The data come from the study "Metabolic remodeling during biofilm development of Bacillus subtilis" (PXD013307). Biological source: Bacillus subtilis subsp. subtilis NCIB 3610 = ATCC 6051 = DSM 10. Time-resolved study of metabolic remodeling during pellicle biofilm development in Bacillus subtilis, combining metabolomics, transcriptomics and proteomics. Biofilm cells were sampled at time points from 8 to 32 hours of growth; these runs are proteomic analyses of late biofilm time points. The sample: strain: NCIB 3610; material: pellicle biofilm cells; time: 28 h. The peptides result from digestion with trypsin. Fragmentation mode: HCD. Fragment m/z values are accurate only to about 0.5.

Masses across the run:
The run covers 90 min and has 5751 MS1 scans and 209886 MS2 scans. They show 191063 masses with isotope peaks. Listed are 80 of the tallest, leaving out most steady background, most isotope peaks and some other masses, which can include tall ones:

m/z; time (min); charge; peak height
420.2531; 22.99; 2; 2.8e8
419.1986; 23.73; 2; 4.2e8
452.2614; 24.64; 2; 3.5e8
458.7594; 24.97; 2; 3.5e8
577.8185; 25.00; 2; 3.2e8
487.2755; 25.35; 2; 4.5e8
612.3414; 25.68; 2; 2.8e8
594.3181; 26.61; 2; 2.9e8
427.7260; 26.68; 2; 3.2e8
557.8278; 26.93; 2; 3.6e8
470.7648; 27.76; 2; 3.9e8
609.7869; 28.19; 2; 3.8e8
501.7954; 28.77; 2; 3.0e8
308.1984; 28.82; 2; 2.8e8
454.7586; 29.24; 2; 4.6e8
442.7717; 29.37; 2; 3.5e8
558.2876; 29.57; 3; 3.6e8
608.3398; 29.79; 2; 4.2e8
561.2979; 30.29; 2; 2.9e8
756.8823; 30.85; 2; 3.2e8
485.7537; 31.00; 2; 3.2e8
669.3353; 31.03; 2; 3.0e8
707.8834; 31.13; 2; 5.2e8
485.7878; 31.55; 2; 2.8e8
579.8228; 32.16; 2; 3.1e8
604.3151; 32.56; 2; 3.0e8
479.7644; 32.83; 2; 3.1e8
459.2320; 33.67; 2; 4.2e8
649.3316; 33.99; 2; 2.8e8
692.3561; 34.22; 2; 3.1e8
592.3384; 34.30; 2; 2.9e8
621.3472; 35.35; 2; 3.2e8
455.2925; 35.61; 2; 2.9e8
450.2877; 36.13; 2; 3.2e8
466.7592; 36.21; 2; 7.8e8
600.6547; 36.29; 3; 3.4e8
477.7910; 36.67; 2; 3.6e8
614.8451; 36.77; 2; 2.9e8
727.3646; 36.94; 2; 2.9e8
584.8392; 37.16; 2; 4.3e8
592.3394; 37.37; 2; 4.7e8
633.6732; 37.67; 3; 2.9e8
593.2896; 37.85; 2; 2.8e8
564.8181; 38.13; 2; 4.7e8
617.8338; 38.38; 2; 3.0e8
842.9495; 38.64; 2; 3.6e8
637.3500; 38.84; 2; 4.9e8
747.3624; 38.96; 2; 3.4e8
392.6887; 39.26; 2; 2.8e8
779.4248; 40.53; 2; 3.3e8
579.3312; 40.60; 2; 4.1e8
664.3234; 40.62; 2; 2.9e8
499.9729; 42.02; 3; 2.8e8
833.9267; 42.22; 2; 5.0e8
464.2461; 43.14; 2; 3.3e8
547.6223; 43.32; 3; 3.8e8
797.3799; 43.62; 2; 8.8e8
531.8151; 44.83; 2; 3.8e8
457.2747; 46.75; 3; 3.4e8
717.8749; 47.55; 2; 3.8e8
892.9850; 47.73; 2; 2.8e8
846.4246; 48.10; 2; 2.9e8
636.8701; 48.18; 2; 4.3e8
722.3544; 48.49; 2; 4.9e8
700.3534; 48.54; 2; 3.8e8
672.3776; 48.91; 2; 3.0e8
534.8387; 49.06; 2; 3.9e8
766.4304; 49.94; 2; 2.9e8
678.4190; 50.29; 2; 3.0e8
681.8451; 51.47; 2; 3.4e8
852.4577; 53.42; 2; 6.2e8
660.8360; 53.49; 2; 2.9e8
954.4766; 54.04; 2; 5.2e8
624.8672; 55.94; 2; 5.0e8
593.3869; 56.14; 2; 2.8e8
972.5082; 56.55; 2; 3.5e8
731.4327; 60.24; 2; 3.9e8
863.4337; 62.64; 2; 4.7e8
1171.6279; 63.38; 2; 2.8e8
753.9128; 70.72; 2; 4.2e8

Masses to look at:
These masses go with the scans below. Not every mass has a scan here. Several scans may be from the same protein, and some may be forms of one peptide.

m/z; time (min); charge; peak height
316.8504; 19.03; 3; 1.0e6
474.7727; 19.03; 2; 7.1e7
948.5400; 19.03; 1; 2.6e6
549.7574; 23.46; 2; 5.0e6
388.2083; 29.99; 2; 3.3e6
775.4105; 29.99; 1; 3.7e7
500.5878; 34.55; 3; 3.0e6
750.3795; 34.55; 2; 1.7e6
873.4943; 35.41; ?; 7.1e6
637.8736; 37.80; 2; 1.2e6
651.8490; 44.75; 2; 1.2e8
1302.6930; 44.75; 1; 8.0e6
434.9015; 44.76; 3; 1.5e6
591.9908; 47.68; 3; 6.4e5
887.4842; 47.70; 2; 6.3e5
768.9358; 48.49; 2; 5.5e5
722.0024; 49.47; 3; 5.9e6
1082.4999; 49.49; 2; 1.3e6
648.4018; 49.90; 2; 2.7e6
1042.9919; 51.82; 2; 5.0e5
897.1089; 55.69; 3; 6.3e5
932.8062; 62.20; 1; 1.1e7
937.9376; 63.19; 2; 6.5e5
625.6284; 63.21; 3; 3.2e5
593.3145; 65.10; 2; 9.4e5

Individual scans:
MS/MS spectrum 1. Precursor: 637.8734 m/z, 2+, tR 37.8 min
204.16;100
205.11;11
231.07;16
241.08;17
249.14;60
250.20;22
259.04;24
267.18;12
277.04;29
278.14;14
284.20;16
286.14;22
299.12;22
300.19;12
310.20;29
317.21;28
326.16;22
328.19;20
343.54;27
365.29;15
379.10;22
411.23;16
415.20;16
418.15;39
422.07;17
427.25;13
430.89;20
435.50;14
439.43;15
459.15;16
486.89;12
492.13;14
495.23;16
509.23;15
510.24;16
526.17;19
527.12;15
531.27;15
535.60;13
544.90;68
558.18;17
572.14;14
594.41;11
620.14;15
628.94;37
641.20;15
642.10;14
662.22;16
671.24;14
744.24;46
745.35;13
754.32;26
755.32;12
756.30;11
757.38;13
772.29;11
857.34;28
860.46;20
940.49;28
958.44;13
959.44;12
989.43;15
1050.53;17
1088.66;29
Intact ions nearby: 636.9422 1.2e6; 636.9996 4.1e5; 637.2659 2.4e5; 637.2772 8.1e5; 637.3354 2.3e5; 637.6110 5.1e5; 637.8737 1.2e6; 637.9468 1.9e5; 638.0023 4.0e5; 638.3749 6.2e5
Identified fragments:
- 204.16: y2 +GK
- 317.21: y3 +L
- 418.15: y4 +T
- 531.27: y5 +I
- 662.22: y6 +M
- 860.46: y7 +K[+70.0419]
- 430.89: y7 2+
- 989.43: y8 +E
- 495.23: y8 2+
- 1088.66: y9 +V
- 544.90: y9 2+
- 594.41: y10 2+ +V
- 286.14: b3 +SVV
- 415.20: b4 +E
- 744.24: b6 +K[+70.0419]M
- 857.34: b7 +I
- 958.44: b8 +T
- 299.12: y3-H2O
- 940.49: b8-H2O
- 628.94: precursor-H2O 2+
- 745.35: b6 iso1
Assignment: SVVEK[+70.0419]MITLGK
Confidence: 90%

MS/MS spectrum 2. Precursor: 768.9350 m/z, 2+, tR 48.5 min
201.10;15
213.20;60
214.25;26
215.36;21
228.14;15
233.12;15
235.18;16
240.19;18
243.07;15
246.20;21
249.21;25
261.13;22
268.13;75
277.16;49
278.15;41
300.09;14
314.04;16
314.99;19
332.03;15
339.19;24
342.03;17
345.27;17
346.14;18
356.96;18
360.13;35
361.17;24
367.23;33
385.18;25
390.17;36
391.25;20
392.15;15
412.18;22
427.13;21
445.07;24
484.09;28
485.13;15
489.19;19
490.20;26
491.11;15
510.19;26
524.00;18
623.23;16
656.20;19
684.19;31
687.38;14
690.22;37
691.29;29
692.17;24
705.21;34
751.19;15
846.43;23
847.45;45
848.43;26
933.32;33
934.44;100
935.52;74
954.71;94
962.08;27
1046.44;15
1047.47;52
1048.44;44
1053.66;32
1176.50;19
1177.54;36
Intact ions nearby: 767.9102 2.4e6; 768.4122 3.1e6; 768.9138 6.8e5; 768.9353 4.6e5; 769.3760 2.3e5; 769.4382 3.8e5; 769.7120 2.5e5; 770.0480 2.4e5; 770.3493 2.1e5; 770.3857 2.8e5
Identified fragments:
- 261.13: y2 +NK
- 332.03: y3 +A
- 445.07: y4 +I
- 687.38: y6 +IE
- 954.71: y9 +PAV
- 1053.66: y10 +V
- 314.04: b3 +TDP
- 385.18: b4 +A
- 484.09: b5 +V
- 243.07: y2-H2O
- 367.23: b4-H2O
Assignment: TDPAVVPAVIEIANK
Confidence: 90%

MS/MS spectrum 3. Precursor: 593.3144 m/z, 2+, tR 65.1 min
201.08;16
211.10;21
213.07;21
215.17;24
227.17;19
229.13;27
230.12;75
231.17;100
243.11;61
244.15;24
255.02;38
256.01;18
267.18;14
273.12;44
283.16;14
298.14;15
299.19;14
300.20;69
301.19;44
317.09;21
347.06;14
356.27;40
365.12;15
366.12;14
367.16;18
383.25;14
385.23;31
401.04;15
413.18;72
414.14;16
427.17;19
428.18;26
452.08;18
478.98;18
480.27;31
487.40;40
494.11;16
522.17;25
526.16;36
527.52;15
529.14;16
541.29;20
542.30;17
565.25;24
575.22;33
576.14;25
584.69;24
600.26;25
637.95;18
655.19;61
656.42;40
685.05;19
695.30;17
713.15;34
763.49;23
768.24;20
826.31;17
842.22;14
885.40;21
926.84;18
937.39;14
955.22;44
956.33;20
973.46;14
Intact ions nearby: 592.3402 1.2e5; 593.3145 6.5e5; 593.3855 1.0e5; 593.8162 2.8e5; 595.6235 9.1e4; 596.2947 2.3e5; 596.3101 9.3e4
Identified fragments:
- 231.17: y2 +LV
- 885.40: y8
- 230.12: b3 +GDG
- 529.14: b6 +APM
- 600.26: b7 +A
- 283.16: b4-H2O
- 695.30: b8-H2O
- 937.39: b10-H2O
- 273.12: a4
Assignment: GDGAPMAIIELV
Confidence: 99%

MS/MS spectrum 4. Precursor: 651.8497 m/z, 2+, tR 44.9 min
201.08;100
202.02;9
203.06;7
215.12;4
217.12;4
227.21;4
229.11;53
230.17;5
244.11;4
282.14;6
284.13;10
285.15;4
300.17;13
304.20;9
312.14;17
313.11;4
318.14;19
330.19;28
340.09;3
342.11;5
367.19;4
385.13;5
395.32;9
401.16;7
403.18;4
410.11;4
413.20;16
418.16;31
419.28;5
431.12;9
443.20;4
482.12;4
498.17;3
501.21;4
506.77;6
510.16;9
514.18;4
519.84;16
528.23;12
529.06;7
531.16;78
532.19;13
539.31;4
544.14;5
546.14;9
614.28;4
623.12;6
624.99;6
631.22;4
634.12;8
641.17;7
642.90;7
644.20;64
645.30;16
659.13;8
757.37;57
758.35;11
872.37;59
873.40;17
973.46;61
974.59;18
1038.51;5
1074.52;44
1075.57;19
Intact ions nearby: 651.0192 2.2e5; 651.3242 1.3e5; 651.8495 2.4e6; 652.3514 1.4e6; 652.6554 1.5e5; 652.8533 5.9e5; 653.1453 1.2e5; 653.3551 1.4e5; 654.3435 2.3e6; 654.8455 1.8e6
Identified fragments:
- 304.20: y2 +ER
- 418.16: y3 +N
- 531.16: y4 +I
- 644.20: y5 +I
- 757.37: y6 +L
- 872.37: y7 +D
- 973.46: y8 +T
- 1074.52: y9 +T
- 229.11: b2 +DL
- 330.19: b3 +T
- 431.12: b4 +T
- 546.14: b5 +D
- 659.13: b6 +L
- 401.16: y3-NH3
- 514.18: y4-NH3
- 312.14: b3-H2O
- 413.20: b4-H2O
- 528.23: b5-H2O
- 641.17: b6-H2O
- 201.08: a2
- 403.18: a4
- 631.22: a6
- 642.90: precursor-H2O 2+
- 419.28: y3 iso1
- 532.19: y4 iso1
- 645.30: y5 iso1
- 758.35: y6 iso1
- 873.40: y7 iso1
- 974.59: y8 iso1
- 1075.57: y9 iso1
Assignment: DLTTDLIINER
Confidence: 99%

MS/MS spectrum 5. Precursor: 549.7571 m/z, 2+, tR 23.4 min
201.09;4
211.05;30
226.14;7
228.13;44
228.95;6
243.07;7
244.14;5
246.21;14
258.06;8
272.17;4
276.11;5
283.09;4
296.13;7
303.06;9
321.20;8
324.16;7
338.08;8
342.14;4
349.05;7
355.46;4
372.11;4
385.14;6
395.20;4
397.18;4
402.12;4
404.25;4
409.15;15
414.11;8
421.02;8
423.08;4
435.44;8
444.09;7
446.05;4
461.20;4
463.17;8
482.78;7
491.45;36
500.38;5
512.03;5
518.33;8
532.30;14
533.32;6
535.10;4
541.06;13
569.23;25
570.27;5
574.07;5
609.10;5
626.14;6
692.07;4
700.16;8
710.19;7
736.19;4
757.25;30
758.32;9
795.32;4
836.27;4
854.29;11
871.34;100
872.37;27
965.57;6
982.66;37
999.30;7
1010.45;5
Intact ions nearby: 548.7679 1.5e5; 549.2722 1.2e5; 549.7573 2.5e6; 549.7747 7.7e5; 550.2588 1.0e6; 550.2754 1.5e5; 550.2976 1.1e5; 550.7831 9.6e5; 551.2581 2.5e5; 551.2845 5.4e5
Identified fragments:
- 246.21: y2 +VK
- 409.15: y3 +Y
- 569.23: y4 +C[+57.0215]
- 757.25: y6 +GM
- 871.34: y7 +N
- 999.30: y8 +Q
- 228.13: b2 +VQ
- 342.14: b3 +N
- 854.29: y7-NH3
- 211.05: b2-NH3
- 324.16: b3-H2O
- 836.27: b7-NH3
- 570.27: y4 iso1
- 758.32: y6 iso1
- 872.37: y7 iso1
Assignment: VQNGMC[+57.0215]YVK
Confidence: 99%

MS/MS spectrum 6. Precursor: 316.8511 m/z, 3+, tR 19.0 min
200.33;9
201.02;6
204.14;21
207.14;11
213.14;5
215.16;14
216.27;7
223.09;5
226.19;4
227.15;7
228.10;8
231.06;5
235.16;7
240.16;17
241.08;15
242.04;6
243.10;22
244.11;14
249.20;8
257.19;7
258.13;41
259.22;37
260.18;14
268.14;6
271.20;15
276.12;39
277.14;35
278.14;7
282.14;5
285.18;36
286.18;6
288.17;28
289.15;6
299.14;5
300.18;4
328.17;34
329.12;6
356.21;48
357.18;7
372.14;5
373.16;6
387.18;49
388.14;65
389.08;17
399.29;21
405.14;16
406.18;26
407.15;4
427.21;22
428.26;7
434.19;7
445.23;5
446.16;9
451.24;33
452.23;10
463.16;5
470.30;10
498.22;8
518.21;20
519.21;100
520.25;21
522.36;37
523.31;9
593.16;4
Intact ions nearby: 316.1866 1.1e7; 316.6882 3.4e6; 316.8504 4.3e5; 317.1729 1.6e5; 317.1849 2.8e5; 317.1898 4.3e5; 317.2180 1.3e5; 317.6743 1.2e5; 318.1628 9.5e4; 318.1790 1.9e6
Identified fragments:
- 288.17: y2 +IR
- 451.24: y3 +Y
- 522.36: y4 +A
- 285.18: b2 +RQ
- 356.21: b3 +A
- 427.21: b4 +A
- 498.22: b5 +A
- 388.14: b7 2+ +YI
- 271.20: y2-NH3
- 434.19: y3-NH3
- 268.14: b2-NH3
- 257.19: a2
- 328.17: a3
- 357.18: b3 iso1
- 428.26: b4 iso1
- 452.23: y3 iso1
- 523.31: y4 iso1
Assignment: RQAAAYIR
Confidence: 99%

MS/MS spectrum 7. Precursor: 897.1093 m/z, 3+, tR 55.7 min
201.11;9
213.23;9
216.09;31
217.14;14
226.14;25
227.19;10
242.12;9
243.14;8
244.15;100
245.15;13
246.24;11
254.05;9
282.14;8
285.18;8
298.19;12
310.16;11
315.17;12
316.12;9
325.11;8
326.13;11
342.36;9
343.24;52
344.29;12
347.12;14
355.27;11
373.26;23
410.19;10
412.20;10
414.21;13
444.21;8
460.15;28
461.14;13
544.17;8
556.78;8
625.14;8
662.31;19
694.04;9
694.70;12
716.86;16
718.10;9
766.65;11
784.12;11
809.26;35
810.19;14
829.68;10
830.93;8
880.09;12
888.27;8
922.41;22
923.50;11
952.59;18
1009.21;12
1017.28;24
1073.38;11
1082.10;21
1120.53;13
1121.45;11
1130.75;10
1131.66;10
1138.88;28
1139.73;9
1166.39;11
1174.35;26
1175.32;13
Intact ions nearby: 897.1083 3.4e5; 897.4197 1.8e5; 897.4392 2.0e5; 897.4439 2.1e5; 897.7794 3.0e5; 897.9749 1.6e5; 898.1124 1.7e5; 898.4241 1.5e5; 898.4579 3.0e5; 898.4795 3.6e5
Identified fragments:
- 347.12: y3 +ATR
- 460.15: y4 +I
- 662.31: y6 +SD
- 809.26: y7 +F
- 922.41: y8 +L
- 1120.53: y9 +K[+70.0419]
- 625.14: y10 2+ +Q
- 716.86: y12 2+ +AL
- 952.59: y16 2+
- 1017.28: y17 2+ +E
- 1138.88: y19 2+ +NE
- 1174.35: y20 2+ +A
- 244.15: b2 +NE
- 343.24: b3 +V
- 414.21: b4 +A
- 325.11: b3-H2O
- 326.13: b3-NH3
- 216.09: a2
- 315.17: a3
- 810.19: y7 iso1
- 923.50: y8 iso1
- 1121.45: y9 iso1
Assignment: NEVANEENNQDALQK[+70.0419]LFSDIATR
Confidence: 60%
Alternatives: other (40%)

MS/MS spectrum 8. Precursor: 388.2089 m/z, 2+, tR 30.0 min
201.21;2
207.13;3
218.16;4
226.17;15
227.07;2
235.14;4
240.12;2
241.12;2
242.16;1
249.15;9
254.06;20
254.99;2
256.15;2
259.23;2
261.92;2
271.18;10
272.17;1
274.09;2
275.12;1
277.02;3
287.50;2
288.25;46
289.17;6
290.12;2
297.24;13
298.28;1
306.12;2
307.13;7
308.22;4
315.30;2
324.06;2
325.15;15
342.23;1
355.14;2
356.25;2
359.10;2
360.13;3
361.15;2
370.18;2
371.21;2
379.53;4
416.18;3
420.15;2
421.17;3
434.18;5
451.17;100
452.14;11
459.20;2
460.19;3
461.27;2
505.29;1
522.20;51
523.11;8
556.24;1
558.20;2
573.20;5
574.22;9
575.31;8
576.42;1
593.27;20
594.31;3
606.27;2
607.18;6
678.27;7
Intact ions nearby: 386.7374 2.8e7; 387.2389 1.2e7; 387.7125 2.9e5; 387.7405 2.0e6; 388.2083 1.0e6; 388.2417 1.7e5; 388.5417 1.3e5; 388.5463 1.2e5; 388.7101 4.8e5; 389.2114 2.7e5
Against scan 6, this peptide measures about 173.13 Da lighter. Recurring here: that scan's y2, y3 and y4. Moved by the same mass: that scan's b4 to 254.06 (b3 here), b5 to 325.15 (b4 here).
Identified fragments:
- 288.25: y2 +IR
- 451.17: y3 +Y
- 522.20: y4 +A
- 593.27: y5 +A
- 297.24: y5 2+
- 254.06: b3 +[-17.0265]-QAA
- 325.15: b4 +A
- 271.18: y2-NH3
- 434.18: y3-NH3
- 307.13: b4-H2O
- 226.17: a3
- 460.19: a5
- 573.20: a6
- 452.14: y3 iso1
- 523.11: y4 iso1
- 594.31: y5 iso1
Assignment: [-17.0265]-QAAAYIR
Confidence: 95%

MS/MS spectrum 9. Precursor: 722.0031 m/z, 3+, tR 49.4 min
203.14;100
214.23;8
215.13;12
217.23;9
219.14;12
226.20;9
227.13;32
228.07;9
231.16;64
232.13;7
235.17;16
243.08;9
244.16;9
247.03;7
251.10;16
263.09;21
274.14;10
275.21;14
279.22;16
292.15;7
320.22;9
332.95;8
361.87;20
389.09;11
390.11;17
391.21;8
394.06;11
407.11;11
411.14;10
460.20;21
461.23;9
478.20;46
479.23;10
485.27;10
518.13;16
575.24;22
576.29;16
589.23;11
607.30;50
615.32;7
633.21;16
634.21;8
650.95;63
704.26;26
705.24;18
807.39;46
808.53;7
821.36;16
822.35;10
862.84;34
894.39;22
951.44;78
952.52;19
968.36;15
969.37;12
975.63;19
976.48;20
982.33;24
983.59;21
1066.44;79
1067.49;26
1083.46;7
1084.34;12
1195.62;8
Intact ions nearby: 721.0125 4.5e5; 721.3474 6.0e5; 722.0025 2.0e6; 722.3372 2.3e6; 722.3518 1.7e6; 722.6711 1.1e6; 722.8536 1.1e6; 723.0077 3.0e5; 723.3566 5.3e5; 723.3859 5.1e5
Identified fragments:
- 275.21: y2 +KK
- 389.09: y3 +N
- 460.20: y4 +A
- 575.24: y5 +D
- 821.36: y7 +VF
- 968.36: y8 +F
- 1083.46: y9 +D
- 478.20: y12 3+ +DAY
- 862.84: y14 2+ +YQ
- 975.63: y16 2+ +PE
- 650.95: y16 3+
- 215.13: b2 +DV
- 951.44: y8-NH3
- 361.87: y6 2+ or y9 3+
- 461.23: y4 iso1
- 822.35: y7 iso1
- 952.52: y8-NH3 iso1
Assignment: DVPEYQDAYDFVFDANKK
Confidence: 99%

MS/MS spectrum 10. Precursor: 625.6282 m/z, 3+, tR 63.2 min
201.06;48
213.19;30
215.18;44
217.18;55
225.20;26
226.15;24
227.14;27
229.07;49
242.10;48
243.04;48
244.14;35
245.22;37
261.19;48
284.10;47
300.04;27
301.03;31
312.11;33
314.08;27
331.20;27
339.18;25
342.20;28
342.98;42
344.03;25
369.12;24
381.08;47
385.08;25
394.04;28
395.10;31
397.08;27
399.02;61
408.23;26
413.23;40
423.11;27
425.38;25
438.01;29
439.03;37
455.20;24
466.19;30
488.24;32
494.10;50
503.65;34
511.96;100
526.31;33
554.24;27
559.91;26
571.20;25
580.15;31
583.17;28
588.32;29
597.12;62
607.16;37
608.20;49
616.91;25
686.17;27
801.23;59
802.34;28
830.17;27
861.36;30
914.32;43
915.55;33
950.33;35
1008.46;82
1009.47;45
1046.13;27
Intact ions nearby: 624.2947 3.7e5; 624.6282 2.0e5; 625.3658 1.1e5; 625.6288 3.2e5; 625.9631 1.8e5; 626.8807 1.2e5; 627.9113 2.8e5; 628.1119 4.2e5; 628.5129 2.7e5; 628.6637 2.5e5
Identified fragments:
- 261.19: y2 +NK
- 408.23: y3 +F
- 571.20: y4 +Y
- 686.17: y5 +D
- 801.23: y6 +D
- 914.32: y7 +L
- 245.22: b2 +MI
- 488.24: b4 +EN
- 554.24: y4-NH3
- 227.14: b2-H2O
- 583.17: b5-H2O
- 217.18: a2
- 802.34: y6 iso1
Assignment: MIENLTQMLDDYFNK
Confidence: 99%

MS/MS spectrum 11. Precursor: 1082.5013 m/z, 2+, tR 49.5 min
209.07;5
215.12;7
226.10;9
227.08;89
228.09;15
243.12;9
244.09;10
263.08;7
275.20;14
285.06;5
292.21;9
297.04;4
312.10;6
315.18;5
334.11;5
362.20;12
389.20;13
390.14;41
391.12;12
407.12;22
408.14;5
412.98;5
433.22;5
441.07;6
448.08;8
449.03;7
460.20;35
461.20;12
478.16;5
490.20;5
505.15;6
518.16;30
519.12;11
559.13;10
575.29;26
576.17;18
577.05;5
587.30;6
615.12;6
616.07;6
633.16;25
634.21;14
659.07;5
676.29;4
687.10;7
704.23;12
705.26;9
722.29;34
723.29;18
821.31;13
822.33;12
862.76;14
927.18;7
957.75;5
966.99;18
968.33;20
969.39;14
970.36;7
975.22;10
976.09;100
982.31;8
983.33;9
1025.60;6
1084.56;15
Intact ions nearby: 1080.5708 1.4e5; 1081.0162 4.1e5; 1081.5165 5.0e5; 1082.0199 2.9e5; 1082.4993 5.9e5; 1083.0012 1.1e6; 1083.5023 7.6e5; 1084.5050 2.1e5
The same neutral mass as scan 9, in a different charge state and at about the same time. Shared peaks include that scan's b2, y2, y3, y4, y5, y7 and y8.
Identified fragments:
- 275.20: y2 +KK
- 389.20: y3 +N
- 460.20: y4 +A
- 575.29: y5 +D
- 722.29: y6 +F
- 821.31: y7 +V
- 968.33: y8 +F
- 215.12: b2 +DV
- 312.10: b3 +P
- 441.07: b4 +E
- 704.23: a6
- 461.20: y4 iso1
- 723.29: y6 iso1
- 969.39: y8 iso1
Assignment: DVPEYQDAYDFVFDANKK
Confidence: 99%

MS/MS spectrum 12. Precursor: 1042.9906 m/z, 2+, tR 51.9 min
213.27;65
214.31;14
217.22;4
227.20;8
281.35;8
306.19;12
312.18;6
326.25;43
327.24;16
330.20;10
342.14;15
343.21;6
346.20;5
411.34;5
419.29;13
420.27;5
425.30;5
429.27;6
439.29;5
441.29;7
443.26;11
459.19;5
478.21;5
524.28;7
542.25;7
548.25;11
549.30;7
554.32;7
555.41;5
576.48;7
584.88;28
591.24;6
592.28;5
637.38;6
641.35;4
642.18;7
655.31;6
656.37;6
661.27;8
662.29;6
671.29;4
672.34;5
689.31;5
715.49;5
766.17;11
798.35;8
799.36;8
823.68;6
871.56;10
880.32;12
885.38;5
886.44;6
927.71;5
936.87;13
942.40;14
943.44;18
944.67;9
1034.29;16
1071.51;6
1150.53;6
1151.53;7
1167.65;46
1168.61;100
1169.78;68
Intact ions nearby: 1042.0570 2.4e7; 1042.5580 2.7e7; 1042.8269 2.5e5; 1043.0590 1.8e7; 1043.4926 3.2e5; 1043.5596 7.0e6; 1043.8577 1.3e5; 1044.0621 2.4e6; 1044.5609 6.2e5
Identified fragments: -
Assignment: no reliable match

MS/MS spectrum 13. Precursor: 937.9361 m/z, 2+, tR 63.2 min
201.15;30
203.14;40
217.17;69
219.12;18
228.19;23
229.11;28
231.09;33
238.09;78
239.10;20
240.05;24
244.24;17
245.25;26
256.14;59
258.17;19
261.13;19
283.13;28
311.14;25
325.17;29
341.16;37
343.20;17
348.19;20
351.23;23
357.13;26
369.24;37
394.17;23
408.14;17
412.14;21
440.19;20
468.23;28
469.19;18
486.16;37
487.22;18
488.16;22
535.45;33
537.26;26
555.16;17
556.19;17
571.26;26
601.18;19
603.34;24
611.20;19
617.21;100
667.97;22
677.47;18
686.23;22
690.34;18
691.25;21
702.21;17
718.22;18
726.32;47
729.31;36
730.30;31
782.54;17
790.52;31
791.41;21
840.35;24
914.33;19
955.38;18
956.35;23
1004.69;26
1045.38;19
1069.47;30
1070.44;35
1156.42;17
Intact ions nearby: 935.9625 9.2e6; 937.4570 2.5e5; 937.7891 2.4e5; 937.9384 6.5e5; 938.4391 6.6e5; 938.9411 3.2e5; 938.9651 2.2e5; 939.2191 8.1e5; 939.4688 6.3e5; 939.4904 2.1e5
Same neutral mass as scan 10, at another charge and at about the same time. Shared peaks include that scan's b2, b4, y2, y3, y4, y5 and y7.
Identified fragments:
- 261.13: y2 +NK
- 408.14: y3 +F
- 571.26: y4 +Y
- 686.23: y5 +D
- 914.33: y7 +LD
- 1045.38: y8 +M
- 245.25: b2 +MI
- 488.16: b4 +EN
- 601.18: b5 +L
- 702.21: b6 +T
- 217.17: a2
Assignment: MIENLTQMLDDYFNK
Confidence: 90%

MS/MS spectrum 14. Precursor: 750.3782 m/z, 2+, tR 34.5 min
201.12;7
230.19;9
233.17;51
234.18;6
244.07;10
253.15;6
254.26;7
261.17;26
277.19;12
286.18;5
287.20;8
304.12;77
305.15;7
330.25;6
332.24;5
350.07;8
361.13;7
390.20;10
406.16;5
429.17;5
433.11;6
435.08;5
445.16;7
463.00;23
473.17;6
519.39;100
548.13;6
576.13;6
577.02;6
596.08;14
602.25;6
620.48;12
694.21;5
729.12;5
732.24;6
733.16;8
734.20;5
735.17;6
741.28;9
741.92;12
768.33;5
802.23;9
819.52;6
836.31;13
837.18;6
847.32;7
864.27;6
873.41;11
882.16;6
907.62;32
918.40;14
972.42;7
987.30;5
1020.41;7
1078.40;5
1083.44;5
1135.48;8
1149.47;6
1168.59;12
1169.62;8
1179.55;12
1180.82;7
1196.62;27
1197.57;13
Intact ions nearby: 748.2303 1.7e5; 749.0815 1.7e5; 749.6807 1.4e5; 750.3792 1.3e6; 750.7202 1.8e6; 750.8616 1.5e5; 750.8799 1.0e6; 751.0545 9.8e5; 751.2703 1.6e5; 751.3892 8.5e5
Identified fragments:
- 304.12: y2 +ER
- 433.11: y3 +E
- 596.08: y4 +Y
- 519.39: y8 2+
- 620.48: y10 2+ +SD
- 261.17: b2 +LF
- 576.13: b5 +SDI
- 1196.62: b10
- 286.18: y2-H2O
- 287.20: y2-NH3
- 836.31: y6-NH3
- 1020.41: y8-NH3
- 1135.48: y9-NH3
- 330.25: b3-H2O
- 445.16: b4-H2O
- 1179.55: b10-NH3
- 233.17: a2
- 435.08: a4
- 548.13: a5
- 1168.59: a10
- 463.00: b4 or y7 2+
- 741.28: precursor-H2O 2+
- 837.18: y6-NH3 iso1
- 1197.57: b10 iso1
Assignment: LFSDIATRYEER
Confidence: 99%

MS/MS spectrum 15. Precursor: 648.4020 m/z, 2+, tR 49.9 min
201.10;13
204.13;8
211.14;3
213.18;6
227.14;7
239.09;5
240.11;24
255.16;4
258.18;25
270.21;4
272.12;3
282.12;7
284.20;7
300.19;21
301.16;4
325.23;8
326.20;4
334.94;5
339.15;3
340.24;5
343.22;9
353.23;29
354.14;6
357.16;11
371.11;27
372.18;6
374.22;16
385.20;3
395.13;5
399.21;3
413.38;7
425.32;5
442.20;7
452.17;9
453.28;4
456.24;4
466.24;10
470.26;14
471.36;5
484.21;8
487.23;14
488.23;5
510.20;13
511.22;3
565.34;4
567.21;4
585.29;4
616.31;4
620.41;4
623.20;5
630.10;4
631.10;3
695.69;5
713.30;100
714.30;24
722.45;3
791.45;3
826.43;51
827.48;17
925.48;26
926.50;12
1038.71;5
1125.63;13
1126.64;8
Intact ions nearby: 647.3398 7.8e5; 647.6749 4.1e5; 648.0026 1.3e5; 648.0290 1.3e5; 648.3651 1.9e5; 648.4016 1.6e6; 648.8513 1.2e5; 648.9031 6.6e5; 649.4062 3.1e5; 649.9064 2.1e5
Identified fragments: -
Assignment: not identified

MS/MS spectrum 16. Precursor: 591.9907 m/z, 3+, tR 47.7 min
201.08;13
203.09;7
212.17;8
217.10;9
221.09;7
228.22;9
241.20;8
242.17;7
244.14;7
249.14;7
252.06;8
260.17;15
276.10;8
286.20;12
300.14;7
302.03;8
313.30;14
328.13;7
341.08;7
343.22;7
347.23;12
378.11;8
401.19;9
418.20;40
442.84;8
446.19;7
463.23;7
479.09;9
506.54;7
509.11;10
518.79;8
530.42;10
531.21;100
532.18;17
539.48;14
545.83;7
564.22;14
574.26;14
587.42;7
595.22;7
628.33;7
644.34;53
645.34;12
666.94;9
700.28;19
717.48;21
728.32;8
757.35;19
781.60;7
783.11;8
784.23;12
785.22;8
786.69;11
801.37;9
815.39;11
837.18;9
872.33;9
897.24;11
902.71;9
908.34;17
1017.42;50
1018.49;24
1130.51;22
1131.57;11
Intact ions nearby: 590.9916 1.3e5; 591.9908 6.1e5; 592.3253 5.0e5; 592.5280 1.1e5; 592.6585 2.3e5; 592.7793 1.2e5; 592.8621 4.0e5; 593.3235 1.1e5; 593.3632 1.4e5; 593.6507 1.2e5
Compared with scan 4, this peptide measures about 471.27 Da heavier. Shared peaks include that scan's y3, y4, y5, y6 and y7. Shifted by that mass: scan 4's b2 to 700.28 (b6 here), b3 to 801.37 (b7 here), b5 to 1017.42 (b9 here), b6 to 1130.51 (b10 here).
Identified fragments:
- 418.20: y3 +NER
- 531.21: y4 +I
- 644.34: y5 +I
- 757.35: y6 +L
- 872.33: y7 +D
- 786.69: y13 2+
- 203.09: b2 +AM
- 700.28: b6
- 801.37: b7 +T
- 1017.42: b9 +TD
- 509.11: b9 2+
- 1130.51: b10 +L
- 442.84: b8-H2O 2+
- 401.19: b7 2+ or y3-NH3
- 532.18: y4 iso1
- 645.34: y5 iso1
- 1018.49: b9 iso1
- 1131.57: b10 iso1
Assignment: AMLRDLTTDLIINER
Confidence: 99%

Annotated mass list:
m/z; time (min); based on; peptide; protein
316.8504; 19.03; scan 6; RQAAAYIR; rplQ
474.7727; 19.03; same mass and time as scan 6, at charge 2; RQAAAYIR; rplQ
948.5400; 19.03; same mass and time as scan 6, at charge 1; RQAAAYIR; rplQ
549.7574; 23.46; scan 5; VQNGMC[+57.0215]YVK; zpcD
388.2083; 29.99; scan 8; [-17.0265]-QAAAYIR; rplQ
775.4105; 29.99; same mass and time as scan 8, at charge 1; [-17.0265]-QAAAYIR; rplQ
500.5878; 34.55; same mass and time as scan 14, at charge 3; LFSDIATRYEER; rplQ
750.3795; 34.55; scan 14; LFSDIATRYEER; rplQ
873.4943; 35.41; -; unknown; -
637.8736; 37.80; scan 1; SVVEK[+70.0419]MITLGK; rplQ
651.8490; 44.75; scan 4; DLTTDLIINER; rplQ
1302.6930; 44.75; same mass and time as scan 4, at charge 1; DLTTDLIINER; rplQ
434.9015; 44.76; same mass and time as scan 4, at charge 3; DLTTDLIINER; rplQ
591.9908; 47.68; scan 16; AMLRDLTTDLIINER; rplQ
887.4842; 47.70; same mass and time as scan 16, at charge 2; AMLRDLTTDLIINER; rplQ
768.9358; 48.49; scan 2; TDPAVVPAVIEIANK; cotR
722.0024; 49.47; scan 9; DVPEYQDAYDFVFDANKK; zpcD
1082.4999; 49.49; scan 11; DVPEYQDAYDFVFDANKK; zpcD
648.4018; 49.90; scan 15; unknown; -
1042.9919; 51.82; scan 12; unknown; -
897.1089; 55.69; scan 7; NEVANEENNQDALQK[+70.0419]LFSDIATR (uncertain); rplQ, if the peptide is right
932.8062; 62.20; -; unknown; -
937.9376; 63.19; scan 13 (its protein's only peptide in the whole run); MIENLTQMLDDYFNK; fatR (rests on one peptide)
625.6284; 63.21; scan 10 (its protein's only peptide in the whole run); MIENLTQMLDDYFNK; fatR (rests on one peptide)
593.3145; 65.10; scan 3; GDGAPMAIIELV; rplQ

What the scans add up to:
- Scans 1, 3, 4, 6, 8, 14 and 16: 7 peptides of Large ribosomal subunit protein bL17 (rplQ, P20277). These scans cover residues 15-29, 42-52, 60-67, 83-94 and 109-120 of its 120 residues. Scan 7 may belong here too.
- Scans 5, 9 and 11: 2 peptides of Transcriptional regulator (zpcD, S5DW39). These scans cover residues 37-54 and 73-81 of its 84 residues.